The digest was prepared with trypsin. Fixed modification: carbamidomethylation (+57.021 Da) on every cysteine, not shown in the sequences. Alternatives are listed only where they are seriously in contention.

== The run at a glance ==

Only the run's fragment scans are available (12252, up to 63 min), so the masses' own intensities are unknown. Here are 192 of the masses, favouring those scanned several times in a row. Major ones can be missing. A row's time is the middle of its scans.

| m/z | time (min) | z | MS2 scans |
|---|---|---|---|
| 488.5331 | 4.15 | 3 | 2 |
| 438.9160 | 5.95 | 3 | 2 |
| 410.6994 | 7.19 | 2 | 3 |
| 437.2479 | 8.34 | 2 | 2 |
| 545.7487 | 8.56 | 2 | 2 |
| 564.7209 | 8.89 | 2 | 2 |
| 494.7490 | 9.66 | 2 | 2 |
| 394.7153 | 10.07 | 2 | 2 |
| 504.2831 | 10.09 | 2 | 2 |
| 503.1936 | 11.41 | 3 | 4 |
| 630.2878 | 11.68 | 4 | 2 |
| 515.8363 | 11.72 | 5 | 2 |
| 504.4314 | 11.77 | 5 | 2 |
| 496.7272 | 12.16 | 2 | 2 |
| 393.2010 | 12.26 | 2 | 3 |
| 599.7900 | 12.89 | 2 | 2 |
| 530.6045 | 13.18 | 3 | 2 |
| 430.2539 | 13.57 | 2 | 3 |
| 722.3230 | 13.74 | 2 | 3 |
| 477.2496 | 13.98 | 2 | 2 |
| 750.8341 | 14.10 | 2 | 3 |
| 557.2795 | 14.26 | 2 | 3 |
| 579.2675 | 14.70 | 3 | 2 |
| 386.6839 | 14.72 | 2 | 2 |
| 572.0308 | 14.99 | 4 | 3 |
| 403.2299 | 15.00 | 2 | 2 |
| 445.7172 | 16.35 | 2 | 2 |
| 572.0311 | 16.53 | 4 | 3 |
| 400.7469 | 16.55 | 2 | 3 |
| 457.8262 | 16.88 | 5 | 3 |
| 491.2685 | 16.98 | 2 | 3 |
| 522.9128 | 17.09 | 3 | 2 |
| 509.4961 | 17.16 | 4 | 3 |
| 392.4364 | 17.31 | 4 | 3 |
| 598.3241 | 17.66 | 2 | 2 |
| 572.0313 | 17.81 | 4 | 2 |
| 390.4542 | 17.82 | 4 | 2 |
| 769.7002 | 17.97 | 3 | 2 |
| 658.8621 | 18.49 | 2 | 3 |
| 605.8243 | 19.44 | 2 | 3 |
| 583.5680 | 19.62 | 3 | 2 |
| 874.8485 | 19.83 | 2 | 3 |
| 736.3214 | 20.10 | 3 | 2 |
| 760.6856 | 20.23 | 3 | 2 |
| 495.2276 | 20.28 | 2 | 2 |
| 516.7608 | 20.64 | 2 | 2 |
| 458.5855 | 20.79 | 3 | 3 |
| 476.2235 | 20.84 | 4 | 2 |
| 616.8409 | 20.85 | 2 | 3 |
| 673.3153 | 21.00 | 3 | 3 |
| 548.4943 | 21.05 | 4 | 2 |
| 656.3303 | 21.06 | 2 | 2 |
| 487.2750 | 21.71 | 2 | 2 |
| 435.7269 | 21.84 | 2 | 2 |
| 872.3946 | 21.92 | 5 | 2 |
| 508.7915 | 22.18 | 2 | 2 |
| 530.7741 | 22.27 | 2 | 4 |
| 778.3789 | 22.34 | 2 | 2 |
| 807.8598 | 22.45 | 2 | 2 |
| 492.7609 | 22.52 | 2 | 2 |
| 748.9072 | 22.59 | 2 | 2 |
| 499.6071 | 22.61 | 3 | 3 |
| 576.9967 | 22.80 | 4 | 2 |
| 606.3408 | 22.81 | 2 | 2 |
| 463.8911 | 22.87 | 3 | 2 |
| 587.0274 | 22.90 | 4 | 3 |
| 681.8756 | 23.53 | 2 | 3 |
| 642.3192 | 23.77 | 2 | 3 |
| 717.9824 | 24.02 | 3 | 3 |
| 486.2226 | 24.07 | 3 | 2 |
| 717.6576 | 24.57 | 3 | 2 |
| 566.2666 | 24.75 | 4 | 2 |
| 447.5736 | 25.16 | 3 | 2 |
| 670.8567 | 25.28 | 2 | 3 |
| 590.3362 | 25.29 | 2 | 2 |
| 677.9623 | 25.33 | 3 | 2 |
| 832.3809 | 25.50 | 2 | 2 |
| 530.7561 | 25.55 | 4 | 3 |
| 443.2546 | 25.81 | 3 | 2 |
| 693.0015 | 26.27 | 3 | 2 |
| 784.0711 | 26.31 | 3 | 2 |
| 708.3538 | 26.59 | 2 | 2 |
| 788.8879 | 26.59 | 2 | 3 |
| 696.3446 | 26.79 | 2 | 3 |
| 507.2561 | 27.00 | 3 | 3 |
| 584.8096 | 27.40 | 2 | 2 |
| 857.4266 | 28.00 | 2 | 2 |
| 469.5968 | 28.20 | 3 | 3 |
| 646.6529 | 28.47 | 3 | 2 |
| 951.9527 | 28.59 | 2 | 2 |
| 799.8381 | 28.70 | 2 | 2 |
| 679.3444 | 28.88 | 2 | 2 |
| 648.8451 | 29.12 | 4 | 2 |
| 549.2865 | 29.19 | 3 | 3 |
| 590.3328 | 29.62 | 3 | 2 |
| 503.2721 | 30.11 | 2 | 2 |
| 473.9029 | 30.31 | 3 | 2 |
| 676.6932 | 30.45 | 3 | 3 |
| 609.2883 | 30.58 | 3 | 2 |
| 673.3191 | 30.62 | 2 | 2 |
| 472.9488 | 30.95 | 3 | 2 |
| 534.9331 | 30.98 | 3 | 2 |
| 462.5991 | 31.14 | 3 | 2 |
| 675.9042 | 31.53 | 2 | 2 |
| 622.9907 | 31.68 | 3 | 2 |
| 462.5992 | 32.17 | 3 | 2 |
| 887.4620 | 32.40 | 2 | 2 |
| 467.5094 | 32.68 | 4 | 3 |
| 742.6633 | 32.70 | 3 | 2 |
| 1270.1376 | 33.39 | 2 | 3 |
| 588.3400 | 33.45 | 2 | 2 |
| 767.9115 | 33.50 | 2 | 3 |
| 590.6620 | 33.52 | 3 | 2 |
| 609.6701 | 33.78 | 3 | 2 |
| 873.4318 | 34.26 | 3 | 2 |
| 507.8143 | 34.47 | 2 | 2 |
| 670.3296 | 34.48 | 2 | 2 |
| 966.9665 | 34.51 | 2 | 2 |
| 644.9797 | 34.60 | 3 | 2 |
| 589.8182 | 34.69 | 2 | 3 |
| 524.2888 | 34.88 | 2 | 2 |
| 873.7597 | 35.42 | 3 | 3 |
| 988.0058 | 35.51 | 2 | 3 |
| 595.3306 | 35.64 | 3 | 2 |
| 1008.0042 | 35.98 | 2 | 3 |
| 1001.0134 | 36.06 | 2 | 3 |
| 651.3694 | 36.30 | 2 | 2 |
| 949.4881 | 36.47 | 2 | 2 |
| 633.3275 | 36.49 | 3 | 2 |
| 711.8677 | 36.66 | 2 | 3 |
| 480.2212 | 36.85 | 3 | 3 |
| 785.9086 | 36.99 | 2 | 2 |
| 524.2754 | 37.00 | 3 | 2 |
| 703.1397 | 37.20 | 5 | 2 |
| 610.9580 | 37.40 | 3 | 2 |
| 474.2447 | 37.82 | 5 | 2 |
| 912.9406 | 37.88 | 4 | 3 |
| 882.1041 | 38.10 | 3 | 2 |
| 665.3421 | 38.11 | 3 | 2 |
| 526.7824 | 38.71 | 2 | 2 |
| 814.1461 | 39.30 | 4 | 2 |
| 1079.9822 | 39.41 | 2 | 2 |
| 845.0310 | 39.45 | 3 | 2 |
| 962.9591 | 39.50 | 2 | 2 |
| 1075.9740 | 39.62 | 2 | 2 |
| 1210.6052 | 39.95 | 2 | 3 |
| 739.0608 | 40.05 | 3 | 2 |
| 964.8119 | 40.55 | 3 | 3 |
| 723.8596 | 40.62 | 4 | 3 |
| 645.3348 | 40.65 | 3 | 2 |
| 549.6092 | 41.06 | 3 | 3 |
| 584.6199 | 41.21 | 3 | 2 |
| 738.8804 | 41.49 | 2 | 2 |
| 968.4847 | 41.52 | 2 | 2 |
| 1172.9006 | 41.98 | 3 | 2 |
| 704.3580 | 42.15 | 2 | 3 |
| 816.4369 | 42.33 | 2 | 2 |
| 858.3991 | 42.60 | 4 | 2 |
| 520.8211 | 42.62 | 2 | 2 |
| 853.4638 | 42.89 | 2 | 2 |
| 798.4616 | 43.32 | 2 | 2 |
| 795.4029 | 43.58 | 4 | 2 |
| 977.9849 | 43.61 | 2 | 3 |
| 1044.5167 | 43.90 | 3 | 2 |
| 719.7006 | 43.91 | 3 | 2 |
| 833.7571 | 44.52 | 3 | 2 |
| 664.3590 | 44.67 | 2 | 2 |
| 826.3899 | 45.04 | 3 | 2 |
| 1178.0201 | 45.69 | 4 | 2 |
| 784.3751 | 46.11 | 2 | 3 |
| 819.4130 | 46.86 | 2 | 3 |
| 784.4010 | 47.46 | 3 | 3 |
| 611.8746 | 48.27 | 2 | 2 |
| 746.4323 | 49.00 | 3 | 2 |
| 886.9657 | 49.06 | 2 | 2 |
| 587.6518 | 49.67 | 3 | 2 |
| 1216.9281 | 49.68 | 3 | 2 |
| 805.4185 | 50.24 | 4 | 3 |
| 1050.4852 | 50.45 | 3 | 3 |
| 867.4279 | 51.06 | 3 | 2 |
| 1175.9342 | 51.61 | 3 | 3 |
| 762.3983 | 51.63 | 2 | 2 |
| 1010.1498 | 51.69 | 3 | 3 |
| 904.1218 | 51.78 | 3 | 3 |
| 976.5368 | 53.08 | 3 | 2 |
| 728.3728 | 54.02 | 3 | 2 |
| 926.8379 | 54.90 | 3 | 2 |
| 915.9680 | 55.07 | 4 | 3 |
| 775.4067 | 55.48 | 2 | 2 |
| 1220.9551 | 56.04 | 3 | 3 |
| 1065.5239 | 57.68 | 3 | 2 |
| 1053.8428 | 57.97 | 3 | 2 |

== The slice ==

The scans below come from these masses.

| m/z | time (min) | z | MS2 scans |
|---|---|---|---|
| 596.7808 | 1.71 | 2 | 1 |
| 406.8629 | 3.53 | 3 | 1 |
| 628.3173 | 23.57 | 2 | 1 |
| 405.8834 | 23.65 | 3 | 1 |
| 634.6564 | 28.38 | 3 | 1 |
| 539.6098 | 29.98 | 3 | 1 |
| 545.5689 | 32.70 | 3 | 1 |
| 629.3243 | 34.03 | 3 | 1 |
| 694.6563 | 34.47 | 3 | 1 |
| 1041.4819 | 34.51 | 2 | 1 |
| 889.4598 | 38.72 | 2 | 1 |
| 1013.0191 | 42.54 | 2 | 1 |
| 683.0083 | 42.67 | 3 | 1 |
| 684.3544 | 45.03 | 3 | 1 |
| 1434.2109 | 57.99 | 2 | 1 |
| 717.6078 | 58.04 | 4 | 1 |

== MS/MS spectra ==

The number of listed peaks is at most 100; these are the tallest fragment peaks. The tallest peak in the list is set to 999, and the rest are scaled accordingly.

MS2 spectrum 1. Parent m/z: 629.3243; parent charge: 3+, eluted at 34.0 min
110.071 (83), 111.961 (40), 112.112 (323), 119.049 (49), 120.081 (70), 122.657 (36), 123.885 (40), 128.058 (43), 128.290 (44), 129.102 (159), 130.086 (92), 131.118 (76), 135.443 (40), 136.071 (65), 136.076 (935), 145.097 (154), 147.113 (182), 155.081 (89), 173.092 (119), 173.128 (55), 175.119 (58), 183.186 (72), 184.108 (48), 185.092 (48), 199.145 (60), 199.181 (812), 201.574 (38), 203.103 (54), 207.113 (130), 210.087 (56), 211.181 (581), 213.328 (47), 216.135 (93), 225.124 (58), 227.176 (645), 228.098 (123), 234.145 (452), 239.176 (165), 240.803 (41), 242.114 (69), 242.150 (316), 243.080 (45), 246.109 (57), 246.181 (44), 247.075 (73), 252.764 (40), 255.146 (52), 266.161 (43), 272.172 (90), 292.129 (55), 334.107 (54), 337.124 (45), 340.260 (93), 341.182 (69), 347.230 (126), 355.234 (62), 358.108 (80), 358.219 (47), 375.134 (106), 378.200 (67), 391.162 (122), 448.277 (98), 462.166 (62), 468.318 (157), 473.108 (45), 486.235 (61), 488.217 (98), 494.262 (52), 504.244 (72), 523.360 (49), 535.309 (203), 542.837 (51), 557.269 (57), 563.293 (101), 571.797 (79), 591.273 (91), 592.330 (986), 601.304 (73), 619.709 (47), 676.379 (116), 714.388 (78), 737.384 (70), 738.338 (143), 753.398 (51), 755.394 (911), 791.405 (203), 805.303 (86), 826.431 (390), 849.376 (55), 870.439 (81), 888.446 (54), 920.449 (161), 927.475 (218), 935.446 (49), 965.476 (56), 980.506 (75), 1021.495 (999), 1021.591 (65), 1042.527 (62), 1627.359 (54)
Putative IDs:
1. LLLQMDSSATAYGSTISK | 99%
Peak identities:
147.113  y1
234.145  y2
347.230  y3
448.277  y4
535.309  y5
592.330  y6
755.394  y7
378.200  y7²⁺
826.431  y8
927.475  y9
227.176  b2
340.260  b3
468.318  b4
714.388  b6
888.446  b8
129.102  y1-H2O
130.086  y1-NH3
216.135  y2-H2O
737.384  y7-H2O
980.506  y10-H2O
870.439  b8-H2O
1042.527  b10-H2O
199.181  a2
145.097  internal AT-CO
155.081  internal AT-H2O
173.092  internal AT
228.098  internal SSA-H2O
242.150  internal LQ
246.109  internal SSA
247.075  internal MD
292.129  internal AYG
334.107  internal MDS
355.234  internal LLQ
375.134  internal QMD
462.166  internal QMDS
488.217  internal LQMD
136.076  immonium Y

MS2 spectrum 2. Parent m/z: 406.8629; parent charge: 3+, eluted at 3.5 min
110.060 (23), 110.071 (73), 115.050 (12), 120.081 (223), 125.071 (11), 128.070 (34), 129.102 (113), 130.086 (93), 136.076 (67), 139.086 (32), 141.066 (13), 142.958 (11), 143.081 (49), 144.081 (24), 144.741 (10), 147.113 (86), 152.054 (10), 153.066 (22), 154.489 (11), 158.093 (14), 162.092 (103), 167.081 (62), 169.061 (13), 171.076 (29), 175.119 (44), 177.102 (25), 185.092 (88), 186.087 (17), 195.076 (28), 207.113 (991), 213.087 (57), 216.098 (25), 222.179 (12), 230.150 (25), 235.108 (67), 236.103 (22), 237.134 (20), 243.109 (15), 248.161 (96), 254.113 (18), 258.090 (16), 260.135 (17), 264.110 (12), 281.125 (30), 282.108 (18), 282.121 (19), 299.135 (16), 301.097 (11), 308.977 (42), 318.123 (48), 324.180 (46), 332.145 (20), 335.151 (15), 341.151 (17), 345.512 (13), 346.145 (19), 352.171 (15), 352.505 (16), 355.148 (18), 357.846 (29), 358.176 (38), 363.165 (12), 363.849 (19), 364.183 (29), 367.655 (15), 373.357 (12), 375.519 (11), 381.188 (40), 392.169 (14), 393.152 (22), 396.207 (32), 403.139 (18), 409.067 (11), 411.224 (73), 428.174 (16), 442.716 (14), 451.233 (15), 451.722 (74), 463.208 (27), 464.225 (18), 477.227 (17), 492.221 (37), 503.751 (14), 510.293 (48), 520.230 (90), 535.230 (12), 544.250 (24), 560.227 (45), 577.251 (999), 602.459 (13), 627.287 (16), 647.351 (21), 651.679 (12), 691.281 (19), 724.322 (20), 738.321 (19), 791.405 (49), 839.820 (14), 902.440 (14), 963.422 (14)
Putative IDs:
1. (+26)-EGSQGSHVYTK | 80%
Peak identities:
147.113  y1
248.161  y2
411.224  y3
510.293  y4
647.351  y5
324.180  y5²⁺
791.405  y7
396.207  y7²⁺
503.751  y9²⁺
213.087  b2
428.174  b4
355.148  b7²⁺
129.102  y1-H2O
130.086  y1-NH3
230.150  y2-H2O
902.440  y8-NH3
451.233  y8-H2O²⁺
451.722  y8-NH3²⁺
195.076  b2-H2O
282.108  b3-H2O
691.281  b7-H2O
346.145  b7-H2O²⁺
128.070  a1
185.092  a2
264.110  internal GSH-H2O
282.121  internal GSH
381.188  internal GSHV
110.071  immonium H
136.076  immonium Y

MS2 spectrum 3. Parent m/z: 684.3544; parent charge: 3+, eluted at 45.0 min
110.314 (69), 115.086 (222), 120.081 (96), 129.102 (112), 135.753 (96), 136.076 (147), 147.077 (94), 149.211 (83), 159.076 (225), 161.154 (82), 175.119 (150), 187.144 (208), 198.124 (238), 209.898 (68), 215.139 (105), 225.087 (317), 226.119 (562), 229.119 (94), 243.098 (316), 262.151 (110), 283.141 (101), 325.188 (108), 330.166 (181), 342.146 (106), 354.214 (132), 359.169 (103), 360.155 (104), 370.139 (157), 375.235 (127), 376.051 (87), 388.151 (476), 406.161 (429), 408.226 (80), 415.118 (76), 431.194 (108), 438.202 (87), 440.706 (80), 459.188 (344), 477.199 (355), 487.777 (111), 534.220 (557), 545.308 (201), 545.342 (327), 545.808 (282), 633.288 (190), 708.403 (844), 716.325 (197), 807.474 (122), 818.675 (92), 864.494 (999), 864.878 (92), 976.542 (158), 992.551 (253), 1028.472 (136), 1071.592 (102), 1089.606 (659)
Putative IDs:
1. (+26)-ESYAGVTLDPQGVYGIISR | 90%
Peak identities:
175.119  y1
262.151  y2
375.235  y3
545.342  y5
708.403  y6
807.474  y7
864.494  y8
992.551  y9
1089.606  y10
545.308  y10²⁺
243.098  b2
406.161  b3
477.199  b4
534.220  b5
633.288  b6
487.777  y9-H2O²⁺
1071.592  y10-H2O
225.087  b2-H2O
388.151  b3-H2O
459.188  b4-H2O
716.325  b7-H2O
187.144  internal TL-CO
198.124  internal PQ-CO
215.139  internal TL
226.119  internal PQ
229.119  internal LD
283.141  internal PQG
330.166  internal TLD
136.076  immonium Y

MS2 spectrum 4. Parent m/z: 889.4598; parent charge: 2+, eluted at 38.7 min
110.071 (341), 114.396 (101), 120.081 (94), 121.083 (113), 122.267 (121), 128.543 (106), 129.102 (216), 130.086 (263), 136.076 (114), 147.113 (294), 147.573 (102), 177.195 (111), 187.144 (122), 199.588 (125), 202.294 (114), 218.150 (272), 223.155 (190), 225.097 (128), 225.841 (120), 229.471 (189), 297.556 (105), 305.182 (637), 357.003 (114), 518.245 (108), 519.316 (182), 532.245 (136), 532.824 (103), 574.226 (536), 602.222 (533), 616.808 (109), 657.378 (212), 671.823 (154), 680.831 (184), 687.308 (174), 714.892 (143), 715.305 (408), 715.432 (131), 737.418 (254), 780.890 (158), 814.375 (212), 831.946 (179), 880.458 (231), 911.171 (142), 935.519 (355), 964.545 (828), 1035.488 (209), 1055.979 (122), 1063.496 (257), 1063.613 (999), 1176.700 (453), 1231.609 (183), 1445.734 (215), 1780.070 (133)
Putative IDs: no reliable match

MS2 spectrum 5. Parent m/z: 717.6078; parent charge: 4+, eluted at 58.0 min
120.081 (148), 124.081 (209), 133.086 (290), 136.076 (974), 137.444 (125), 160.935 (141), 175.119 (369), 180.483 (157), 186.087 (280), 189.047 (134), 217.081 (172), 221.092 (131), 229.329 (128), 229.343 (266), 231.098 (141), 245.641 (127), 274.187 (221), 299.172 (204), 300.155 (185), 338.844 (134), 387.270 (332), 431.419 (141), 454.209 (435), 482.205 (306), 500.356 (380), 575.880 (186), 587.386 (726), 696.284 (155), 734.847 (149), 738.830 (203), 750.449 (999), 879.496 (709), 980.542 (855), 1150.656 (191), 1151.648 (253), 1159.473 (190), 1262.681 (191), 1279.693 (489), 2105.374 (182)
Putative IDs:
1. YGGGFYSTQDTINAIEGLTEYSLLVR | 90%
Peak identities:
175.119  y1
274.187  y2
387.270  y3
500.356  y4
587.386  y5
750.449  y6
879.496  y7
980.542  y8
1150.656  y10
1279.693  y11
221.092  b2
482.205  b5
1159.473  b11-H2O
454.209  a5
186.087  internal NA
217.081  internal DT
231.098  internal TE
299.172  internal INA
300.155  internal IEG
120.081  immonium F
136.076  immonium Y

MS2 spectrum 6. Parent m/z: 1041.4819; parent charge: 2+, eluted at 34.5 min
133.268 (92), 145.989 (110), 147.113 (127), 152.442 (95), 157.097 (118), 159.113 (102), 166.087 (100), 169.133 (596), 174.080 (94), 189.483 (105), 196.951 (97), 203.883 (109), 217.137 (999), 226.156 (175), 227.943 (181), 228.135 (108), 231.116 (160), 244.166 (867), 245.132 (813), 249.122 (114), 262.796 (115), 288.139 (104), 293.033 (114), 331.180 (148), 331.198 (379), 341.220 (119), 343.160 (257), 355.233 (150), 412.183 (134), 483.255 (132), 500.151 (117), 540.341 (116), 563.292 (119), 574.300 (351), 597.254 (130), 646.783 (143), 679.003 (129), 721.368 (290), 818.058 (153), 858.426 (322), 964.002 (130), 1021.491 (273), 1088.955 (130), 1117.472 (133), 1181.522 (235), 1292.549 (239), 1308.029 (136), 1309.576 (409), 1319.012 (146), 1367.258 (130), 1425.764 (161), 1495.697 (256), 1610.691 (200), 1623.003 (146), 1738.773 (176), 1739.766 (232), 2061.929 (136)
Putative IDs:
1. IMVGADSVQCYHFGWSPK | 99%
Peak identities:
147.113  y1
244.166  y2
331.198  y3
574.300  y5
721.368  y6
858.426  y7
1021.491  y8
1181.522  y9
1309.576  y10
1738.773  y15
245.132  b2
226.156  y2-H2O
1292.549  y10-NH3
646.783  y10-NH3²⁺
217.137  a2
157.097  internal VG
228.135  internal VQ
231.116  internal MV
288.139  internal MVG
343.160  internal VGAD
1739.766  y15 isotope

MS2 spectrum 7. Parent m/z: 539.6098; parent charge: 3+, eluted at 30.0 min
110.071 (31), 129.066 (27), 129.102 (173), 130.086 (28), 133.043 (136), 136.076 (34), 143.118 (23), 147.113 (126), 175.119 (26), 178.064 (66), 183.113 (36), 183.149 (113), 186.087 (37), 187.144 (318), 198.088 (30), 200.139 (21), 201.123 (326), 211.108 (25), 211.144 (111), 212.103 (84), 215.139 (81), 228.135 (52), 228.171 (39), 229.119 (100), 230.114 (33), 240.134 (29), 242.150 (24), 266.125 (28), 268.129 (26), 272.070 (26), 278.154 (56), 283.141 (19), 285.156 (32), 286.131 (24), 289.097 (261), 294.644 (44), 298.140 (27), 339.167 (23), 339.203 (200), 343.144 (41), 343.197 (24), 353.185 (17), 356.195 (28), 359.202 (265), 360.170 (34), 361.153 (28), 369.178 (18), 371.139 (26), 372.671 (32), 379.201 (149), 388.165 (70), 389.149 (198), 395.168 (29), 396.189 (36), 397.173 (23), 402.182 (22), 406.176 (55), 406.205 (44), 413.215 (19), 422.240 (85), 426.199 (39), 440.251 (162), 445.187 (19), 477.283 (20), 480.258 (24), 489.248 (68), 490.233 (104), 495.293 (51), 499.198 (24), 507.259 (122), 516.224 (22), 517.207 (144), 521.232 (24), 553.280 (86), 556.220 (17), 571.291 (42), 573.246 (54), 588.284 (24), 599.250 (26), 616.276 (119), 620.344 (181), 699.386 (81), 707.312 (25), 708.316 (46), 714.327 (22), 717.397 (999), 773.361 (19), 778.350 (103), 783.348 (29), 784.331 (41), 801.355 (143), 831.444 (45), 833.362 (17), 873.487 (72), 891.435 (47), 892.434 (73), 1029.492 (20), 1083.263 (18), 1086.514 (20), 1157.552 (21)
Putative IDs:
1. DLCQVQGVPLQTMK | 99%
Peak identities:
147.113  y1
278.154  y2
379.201  y3
507.259  y4
620.344  y5
717.397  y6
359.202  y6²⁺
873.487  y8
229.119  b2
389.149  b3
517.207  b4
616.276  b5
801.355  b7
129.102  y1-H2O
130.086  y1-NH3
489.248  y4-H2O
490.233  y4-NH3
699.386  y6-H2O
211.108  b2-H2O
371.139  b3-H2O
499.198  b4-H2O
599.250  b5-NH3
783.348  b7-H2O
784.331  b7-NH3
201.123  a2
361.153  a3
588.284  a5
773.361  a7
183.149  internal PL-CO
186.087  internal QG
200.139  internal QV-CO
211.144  internal PL
212.103  internal QT-H2O
228.135  internal QV
230.114  internal QT
242.150  internal LQ
285.156  internal VQG
289.097  internal CQ
339.203  internal PLQ
343.197  internal LQT
356.195  internal QVQ
388.165  internal CQV
402.182  internal LCQ
413.215  internal QVQG
440.251  internal PLQT
516.224  internal CQVQ
571.291  internal PLQTM
133.043  immonium C(cam)

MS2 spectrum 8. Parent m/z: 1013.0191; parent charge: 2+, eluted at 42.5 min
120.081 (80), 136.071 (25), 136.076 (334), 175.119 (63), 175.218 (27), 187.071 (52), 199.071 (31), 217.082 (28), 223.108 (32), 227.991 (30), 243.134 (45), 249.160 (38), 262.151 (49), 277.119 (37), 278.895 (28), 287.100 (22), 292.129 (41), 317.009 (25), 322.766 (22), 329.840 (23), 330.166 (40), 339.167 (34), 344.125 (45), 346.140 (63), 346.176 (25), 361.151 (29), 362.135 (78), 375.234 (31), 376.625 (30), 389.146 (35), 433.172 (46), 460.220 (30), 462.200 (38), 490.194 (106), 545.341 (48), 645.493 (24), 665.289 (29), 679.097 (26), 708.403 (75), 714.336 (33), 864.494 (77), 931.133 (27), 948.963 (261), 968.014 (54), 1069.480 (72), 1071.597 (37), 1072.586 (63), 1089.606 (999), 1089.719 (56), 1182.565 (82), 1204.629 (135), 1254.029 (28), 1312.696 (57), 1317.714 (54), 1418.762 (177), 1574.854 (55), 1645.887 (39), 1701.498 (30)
Relative to scan 3, this peptide measures about 26.02 Da lighter. Recurring here: scan 3's y1, y2, y3, y5, y6, y8 and y10. Shifted by that mass: that scan's b2 to 217.082.
Putative IDs:
1. ESYAGVTLDPQGVYGIISR | 99%
Peak identities:
175.119  y1
262.151  y2
375.234  y3
545.341  y5
708.403  y6
864.494  y8
1089.606  y10
1204.629  y11
1317.714  y12
1418.762  y13
1574.854  y15
1645.887  y16
217.082  b2
1071.597  y10-H2O
1072.586  y10-NH3
199.071  b2-H2O
362.135  b3-H2O
433.172  b4-H2O
490.194  b5-H2O
292.129  internal YAG
330.166  internal TLD
136.076  immonium Y

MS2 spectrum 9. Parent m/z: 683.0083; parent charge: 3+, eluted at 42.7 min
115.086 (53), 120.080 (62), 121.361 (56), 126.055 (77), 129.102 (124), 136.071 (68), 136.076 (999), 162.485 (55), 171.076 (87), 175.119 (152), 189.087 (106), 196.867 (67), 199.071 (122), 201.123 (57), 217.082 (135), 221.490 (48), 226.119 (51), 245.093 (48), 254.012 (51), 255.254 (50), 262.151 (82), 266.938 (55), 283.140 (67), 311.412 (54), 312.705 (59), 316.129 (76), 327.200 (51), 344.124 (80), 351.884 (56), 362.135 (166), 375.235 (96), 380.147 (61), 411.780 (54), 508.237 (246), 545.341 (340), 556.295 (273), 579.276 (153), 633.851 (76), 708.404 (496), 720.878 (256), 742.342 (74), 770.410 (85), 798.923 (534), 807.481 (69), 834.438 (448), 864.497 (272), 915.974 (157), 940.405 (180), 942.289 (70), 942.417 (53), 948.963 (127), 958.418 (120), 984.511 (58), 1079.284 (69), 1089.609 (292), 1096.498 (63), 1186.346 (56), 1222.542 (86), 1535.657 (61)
Against scan 8, the neutral mass is about 21.98 Da heavier. Shared peaks include scan 8's b2, y1, y2, y3, y5, y6, y8 and y10.
Putative IDs:
1. ESYAGVTLDPQGVYGIISR plus a sodium ion in place of a proton (+21.982 Da), site not determined | 90%
Peak identities:
175.119  y1
262.151  y2
375.235  y3
545.341  y5
708.404  y6
807.481  y7
864.497  y8
1089.609  y10
720.878  y13²⁺
770.410  y14²⁺
798.923  y15²⁺
834.438  y16²⁺
915.974  y17²⁺
217.082  b2
380.147  b3
958.418  b9
199.071  b2-H2O
362.135  b3-H2O
940.405  b9-H2O
1222.542  b12-H2O
189.087  a2
201.123  internal VT
226.119  internal PQ
283.140  internal PQG
136.076  immonium Y

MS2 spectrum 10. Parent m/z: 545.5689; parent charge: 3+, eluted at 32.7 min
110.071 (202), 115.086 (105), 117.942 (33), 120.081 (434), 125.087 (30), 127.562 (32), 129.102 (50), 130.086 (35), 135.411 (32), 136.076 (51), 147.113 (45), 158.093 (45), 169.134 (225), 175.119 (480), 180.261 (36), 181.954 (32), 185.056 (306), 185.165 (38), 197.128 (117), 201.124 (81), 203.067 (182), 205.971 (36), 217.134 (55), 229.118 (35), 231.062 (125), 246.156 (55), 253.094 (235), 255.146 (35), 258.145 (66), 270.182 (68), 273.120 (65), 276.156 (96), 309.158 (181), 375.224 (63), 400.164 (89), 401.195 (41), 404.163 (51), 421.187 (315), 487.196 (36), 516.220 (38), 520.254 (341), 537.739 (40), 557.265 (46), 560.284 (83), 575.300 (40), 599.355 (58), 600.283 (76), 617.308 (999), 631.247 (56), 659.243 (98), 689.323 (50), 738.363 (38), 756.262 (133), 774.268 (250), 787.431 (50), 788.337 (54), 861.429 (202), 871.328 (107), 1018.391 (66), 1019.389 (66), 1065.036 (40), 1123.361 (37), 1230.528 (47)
Putative IDs:
1. DDGSFHDPFPVMDR | 99%
Peak identities:
175.119  y1
421.187  y3
520.254  y4
617.308  y5
309.158  y5²⁺
861.429  y7
557.265  y9²⁺
231.062  b2
659.243  b6
774.268  b7
871.328  b8
1018.391  b9
158.093  y1-NH3
273.120  y2-NH3
404.163  y3-NH3
600.283  y5-NH3
756.262  b7-H2O
203.067  a2
631.247  a6
169.134  internal PV-CO
197.128  internal PV
253.094  internal HD
400.164  internal FHD
487.196  internal SFHD
110.071  immonium H
120.081  immonium F
1019.389  b9 isotope

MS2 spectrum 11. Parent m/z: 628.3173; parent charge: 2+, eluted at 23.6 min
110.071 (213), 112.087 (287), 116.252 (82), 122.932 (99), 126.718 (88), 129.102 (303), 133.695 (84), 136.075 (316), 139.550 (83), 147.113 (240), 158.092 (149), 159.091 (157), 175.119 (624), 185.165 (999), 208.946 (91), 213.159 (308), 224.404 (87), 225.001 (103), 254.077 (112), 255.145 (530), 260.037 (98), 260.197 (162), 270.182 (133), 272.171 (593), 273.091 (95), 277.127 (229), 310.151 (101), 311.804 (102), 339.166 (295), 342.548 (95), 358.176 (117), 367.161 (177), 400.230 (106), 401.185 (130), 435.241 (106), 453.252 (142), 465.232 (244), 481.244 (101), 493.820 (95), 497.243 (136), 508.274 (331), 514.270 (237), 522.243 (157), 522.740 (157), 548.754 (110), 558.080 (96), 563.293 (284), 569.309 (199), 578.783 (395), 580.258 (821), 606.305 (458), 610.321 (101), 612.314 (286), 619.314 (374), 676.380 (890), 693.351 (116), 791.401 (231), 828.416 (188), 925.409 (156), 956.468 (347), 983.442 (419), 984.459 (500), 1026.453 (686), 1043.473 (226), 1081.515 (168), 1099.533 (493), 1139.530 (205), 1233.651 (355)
Putative IDs:
1. VLTEDIYQPR plus a sodium ion in place of a proton (+21.982 Da), site not determined | 90%
Peak identities:
175.119  y1
272.171  y2
400.230  y3
563.293  y4
676.380  y5
791.401  y6
1043.473  y8
522.243  y8²⁺
578.783  y9²⁺
213.159  b2
465.232  b4
580.258  b5
984.459  b8
1081.515  b9
158.092  y1-NH3
255.145  y2-NH3
925.409  y7-NH3
1026.453  y8-NH3
1139.530  y9-NH3
185.165  a2
956.468  a8
619.314  parent-H2O²⁺
112.087  immonium R-NH3
136.075  immonium Y
522.740  y8²⁺ isotope

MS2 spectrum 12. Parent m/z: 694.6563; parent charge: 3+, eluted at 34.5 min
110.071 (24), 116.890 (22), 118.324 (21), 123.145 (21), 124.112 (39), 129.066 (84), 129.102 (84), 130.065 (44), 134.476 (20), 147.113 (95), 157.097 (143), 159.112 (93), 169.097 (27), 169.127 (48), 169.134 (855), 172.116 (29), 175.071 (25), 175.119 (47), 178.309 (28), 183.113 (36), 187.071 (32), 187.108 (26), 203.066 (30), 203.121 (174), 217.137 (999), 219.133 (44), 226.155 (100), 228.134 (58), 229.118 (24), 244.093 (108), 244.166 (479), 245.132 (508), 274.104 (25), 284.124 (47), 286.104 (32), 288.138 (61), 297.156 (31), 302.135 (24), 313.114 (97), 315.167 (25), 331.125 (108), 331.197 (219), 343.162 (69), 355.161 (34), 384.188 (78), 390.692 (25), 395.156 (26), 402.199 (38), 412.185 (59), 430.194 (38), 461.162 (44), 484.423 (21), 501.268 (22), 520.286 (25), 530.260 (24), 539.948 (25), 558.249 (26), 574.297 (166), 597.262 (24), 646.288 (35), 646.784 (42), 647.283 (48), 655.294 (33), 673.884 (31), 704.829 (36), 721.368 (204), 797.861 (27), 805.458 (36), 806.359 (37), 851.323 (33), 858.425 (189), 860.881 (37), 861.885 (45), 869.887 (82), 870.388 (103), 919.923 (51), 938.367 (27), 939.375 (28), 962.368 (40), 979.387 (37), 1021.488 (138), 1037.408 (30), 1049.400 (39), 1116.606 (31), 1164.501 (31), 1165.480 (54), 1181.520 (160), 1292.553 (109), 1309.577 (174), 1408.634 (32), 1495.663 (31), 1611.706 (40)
The same neutral mass as scan 6, at another charge and at about the same time. The peaks in common include that scan's y2, y3, y5, y6, y7, y8, y9 and y10.
Putative IDs:
1. IMVGADSVQCYHFGWSPK | 99%
Peak identities:
147.113  y1
244.166  y2
331.197  y3
574.297  y5
721.368  y6
858.425  y7
1021.488  y8
1181.520  y9
1309.577  y10
655.294  y10²⁺
1408.634  y11
704.829  y11²⁺
1495.663  y12
869.887  y15²⁺
245.132  b2
129.102  y1-H2O
226.155  y2-H2O
157.097  y3-H2O²⁺
1164.501  y9-NH3
1292.553  y10-NH3
646.288  y10-H2O²⁺
646.784  y10-NH3²⁺
860.881  y15-H2O²⁺
217.137  a2
129.066  internal GA
159.112  internal SV-CO
169.097  internal SV-H2O
175.071  internal DS-CO
187.071  internal AD
187.108  internal SV
203.066  internal DS
228.134  internal VQ
244.093  internal GAD
274.104  internal ADS
284.124  internal DSV-H2O
288.138  internal MVG
297.156  internal SVQ-H2O
302.135  internal DSV
315.167  internal SVQ
331.125  internal GADS
343.162  internal VGAD
430.194  internal DSVQ
461.162  internal CYH
110.071  immonium H
647.283  y10-NH3²⁺ isotope
870.388  y15²⁺ isotope

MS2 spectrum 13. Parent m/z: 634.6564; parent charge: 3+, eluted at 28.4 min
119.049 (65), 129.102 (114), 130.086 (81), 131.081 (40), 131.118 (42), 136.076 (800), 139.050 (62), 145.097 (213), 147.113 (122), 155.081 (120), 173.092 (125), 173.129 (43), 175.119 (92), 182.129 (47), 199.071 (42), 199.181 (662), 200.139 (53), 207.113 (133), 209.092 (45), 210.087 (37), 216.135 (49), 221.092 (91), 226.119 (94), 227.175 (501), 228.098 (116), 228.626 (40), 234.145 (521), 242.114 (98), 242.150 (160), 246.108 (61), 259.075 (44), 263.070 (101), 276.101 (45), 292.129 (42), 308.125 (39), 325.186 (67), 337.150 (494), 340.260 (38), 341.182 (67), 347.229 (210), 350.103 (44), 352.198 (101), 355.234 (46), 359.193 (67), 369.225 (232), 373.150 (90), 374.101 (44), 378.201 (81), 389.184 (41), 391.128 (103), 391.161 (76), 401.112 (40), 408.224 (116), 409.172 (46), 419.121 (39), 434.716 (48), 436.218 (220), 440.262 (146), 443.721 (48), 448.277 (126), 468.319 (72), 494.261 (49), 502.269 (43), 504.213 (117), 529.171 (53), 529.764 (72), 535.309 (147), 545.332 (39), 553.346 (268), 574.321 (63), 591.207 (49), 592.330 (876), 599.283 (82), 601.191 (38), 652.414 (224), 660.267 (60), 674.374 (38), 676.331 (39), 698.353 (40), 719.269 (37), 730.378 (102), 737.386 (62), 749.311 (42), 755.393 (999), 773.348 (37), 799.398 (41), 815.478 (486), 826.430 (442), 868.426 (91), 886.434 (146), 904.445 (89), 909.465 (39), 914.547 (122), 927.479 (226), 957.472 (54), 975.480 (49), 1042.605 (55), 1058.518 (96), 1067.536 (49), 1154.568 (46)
Relative to scan 1, the neutral mass is about 16.00 Da heavier. Recurring here: that scan's y3, y4, y5, y6, y7, y7²⁺, y8 and y9. Shifted by that mass: scan 1's b6 to 730.378, b8 to 904.445.
Putative IDs:
1. LLLQM(ox)DSSATAYGSTISK | 99%
Peak identities:
147.113  y1
234.145  y2
347.229  y3
448.277  y4
535.309  y5
592.330  y6
755.393  y7
378.201  y7²⁺
826.430  y8
927.479  y9
227.175  b2
340.260  b3
468.319  b4
730.378  b6
904.445  b8
975.480  b9
129.102  y1-H2O
130.086  y1-NH3
216.135  y2-H2O
574.321  y6-H2O
737.386  y7-H2O
909.465  y9-H2O
1067.536  y11-H2O
1154.568  y12-H2O
773.348  y15-NH3²⁺
799.398  b7-H2O
886.434  b8-H2O
957.472  b9-H2O
1058.518  b10-H2O
199.181  a2
145.097  internal AT-CO
155.081  internal AT-H2O
173.092  internal AT
221.092  internal YG
228.098  internal SSA-H2O
242.150  internal LQ
246.108  internal SSA
263.070  internal M(ox)D
276.101  internal QM(ox)
292.129  internal AYG
308.125  internal YGS
350.103  internal M(ox)DS
355.234  internal LLQ
359.193  internal GSTI
389.184  internal LQM(ox)
391.128  internal QM(ox)D
409.172  internal YGST
502.269  internal LLQM(ox)
504.213  internal LQM(ox)D
136.076  immonium Y

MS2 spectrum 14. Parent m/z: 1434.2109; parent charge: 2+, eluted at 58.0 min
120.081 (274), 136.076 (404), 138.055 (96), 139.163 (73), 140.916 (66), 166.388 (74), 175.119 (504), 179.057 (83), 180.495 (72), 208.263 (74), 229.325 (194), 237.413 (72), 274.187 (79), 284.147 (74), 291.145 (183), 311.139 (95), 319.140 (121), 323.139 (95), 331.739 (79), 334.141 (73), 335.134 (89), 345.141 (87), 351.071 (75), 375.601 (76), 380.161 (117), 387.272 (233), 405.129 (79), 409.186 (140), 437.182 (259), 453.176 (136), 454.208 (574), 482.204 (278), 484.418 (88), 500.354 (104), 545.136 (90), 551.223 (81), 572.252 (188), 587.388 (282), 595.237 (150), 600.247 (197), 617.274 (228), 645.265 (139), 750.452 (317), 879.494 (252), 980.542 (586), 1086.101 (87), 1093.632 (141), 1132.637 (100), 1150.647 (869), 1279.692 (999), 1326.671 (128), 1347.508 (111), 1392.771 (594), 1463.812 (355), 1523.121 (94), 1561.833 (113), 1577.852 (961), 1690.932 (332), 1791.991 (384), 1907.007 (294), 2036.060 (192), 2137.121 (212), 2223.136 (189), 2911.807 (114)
The same neutral mass as scan 5, at another charge and at about the same time. Shared peaks include that scan's y3, y4, y5, y6, y7, y8, y10 and y11.
Putative IDs:
1. YGGGFYSTQDTINAIEGLTEYSLLVR | 99%
Peak identities:
175.119  y1
274.187  y2
387.272  y3
500.354  y4
587.388  y5
750.452  y6
879.494  y7
980.542  y8
1093.632  y9
1150.647  y10
1279.692  y11
1392.771  y12
1463.812  y13
1577.852  y14
1690.932  y15
1791.991  y16
1907.007  y17
2223.136  y20
335.134  b4
482.204  b5
645.265  b6
1132.637  y10-H2O
454.208  a5
617.274  a6
311.139  internal FY
319.140  internal GGGF
345.141  internal TQD
120.081  immonium F
136.076  immonium Y

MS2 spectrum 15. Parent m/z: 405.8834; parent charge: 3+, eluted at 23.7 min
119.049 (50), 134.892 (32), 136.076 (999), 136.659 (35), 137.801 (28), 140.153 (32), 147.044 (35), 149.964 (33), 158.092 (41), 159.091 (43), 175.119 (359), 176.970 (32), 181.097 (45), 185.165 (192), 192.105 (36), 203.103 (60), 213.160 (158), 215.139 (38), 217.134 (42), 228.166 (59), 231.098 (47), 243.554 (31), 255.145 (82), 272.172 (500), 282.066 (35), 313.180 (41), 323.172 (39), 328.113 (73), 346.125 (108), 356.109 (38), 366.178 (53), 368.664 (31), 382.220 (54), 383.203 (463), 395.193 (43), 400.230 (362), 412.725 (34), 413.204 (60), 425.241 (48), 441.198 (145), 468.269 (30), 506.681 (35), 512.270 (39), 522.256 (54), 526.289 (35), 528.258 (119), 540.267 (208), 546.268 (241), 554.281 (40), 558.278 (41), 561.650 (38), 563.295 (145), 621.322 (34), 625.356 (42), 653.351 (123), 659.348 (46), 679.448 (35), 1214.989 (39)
Relative to scan 11, this peptide measures about 39.99 Da lighter. The peaks in common include that scan's b2, y1, y2, y3 and y4. Moved by the same mass: scan 11's b4 to 425.241, b5 to 540.267.
Putative IDs:
1. VLT(-h2o)EDIYQPR | 55%
2. VLTE(-h2o)DIYQPR | 20%
3. VLTED(-h2o)IYQPR | 15%
Localization is not certain.
Peak identities (top candidate):
175.119  y1
272.172  y2
400.230  y3
563.295  y4
213.160  b2
425.241  b4
540.267  b5
653.351  b6
158.092  y1-NH3
255.145  y2-NH3
382.220  y3-H2O
383.203  y3-NH3
192.105  y3-NH3²⁺
546.268  y4-NH3
659.348  y5-NH3
522.256  b5-H2O
185.165  a2
512.270  a5
625.356  a6
328.113  internal T(-h2o)ED
441.198  internal LT(-h2o)ED
136.076  immonium Y

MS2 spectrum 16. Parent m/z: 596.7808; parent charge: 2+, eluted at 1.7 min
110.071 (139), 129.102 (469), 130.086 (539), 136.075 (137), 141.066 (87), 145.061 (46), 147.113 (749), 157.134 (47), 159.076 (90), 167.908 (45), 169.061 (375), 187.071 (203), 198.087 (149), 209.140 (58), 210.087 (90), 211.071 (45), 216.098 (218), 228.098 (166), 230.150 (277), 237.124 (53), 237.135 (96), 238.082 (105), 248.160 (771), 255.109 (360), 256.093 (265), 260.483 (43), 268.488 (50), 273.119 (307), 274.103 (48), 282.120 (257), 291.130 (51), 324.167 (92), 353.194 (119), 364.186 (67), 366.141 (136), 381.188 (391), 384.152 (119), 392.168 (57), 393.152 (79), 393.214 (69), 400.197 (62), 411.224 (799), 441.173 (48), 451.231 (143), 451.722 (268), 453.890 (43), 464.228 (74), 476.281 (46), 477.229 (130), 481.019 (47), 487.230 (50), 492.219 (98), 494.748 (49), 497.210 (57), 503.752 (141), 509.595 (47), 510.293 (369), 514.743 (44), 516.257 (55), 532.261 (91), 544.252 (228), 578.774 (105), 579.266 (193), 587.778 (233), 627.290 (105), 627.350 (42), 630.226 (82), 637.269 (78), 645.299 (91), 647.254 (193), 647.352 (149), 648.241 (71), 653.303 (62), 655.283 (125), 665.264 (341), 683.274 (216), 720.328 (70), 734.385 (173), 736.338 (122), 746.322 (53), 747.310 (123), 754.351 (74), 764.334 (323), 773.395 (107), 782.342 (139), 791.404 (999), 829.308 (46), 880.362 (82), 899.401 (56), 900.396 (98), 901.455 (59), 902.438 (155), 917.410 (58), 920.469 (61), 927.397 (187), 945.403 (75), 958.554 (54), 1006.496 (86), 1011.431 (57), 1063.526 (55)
Putative IDs:
1. EGSQGSHVYTK | 99%
Peak identities:
147.113  y1
248.160  y2
411.224  y3
510.293  y4
647.352  y5
734.385  y6
791.404  y7
1006.496  y9
503.752  y9²⁺
1063.526  y10
532.261  y10²⁺
187.071  b2
274.103  b3
683.274  b7
782.342  b8
945.403  b9
129.102  y1-H2O
130.086  y1-NH3
230.150  y2-H2O
393.214  y3-H2O
773.395  y7-H2O
901.455  y8-H2O
902.438  y8-NH3
451.231  y8-H2O²⁺
451.722  y8-NH3²⁺
494.748  y9-H2O²⁺
169.061  b2-H2O
256.093  b3-H2O
384.152  b4-H2O
441.173  b5-H2O
665.264  b7-H2O
764.334  b8-H2O
927.397  b9-H2O
159.076  a2
655.283  a7
754.351  a8
917.410  a9
587.778  parent-H2O²⁺
145.061  internal GS
198.087  internal SQ-H2O
209.140  internal HV-CO
216.098  internal SQ
237.135  internal HV
255.109  internal GSQ-H2O
273.119  internal GSQ
282.120  internal GSH
324.167  internal SHV
364.186  internal VYT
381.188  internal GSHV
400.197  internal HVY
487.230  internal SHVY
110.071  immonium H
136.075  immonium Y

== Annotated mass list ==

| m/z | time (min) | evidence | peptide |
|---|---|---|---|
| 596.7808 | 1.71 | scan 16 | EGSQGSHVYTK |
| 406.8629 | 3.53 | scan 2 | (+26)-EGSQGSHVYTK (uncertain) |
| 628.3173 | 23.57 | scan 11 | VLTEDIYQPR plus a sodium ion in place of a proton (+21.982 Da), site not determined |
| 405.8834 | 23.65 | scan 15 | VLT(-h2o)EDIYQPR (site uncertain) |
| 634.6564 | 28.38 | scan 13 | LLLQM(ox)DSSATAYGSTISK |
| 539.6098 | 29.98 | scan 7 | DLCQVQGVPLQTMK |
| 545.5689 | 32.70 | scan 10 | DDGSFHDPFPVMDR |
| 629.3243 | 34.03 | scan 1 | LLLQMDSSATAYGSTISK |
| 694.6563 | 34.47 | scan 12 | IMVGADSVQCYHFGWSPK |
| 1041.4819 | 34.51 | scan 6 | IMVGADSVQCYHFGWSPK |
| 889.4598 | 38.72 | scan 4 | unknown |
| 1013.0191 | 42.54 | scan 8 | ESYAGVTLDPQGVYGIISR |
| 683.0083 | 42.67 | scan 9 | ESYAGVTLDPQGVYGIISR + a sodium ion in place of a proton (+21.982 Da) (site open) |
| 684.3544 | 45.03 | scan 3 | (+26)-ESYAGVTLDPQGVYGIISR |
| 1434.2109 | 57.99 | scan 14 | YGGGFYSTQDTINAIEGLTEYSLLVR |
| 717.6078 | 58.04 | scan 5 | YGGGFYSTQDTINAIEGLTEYSLLVR |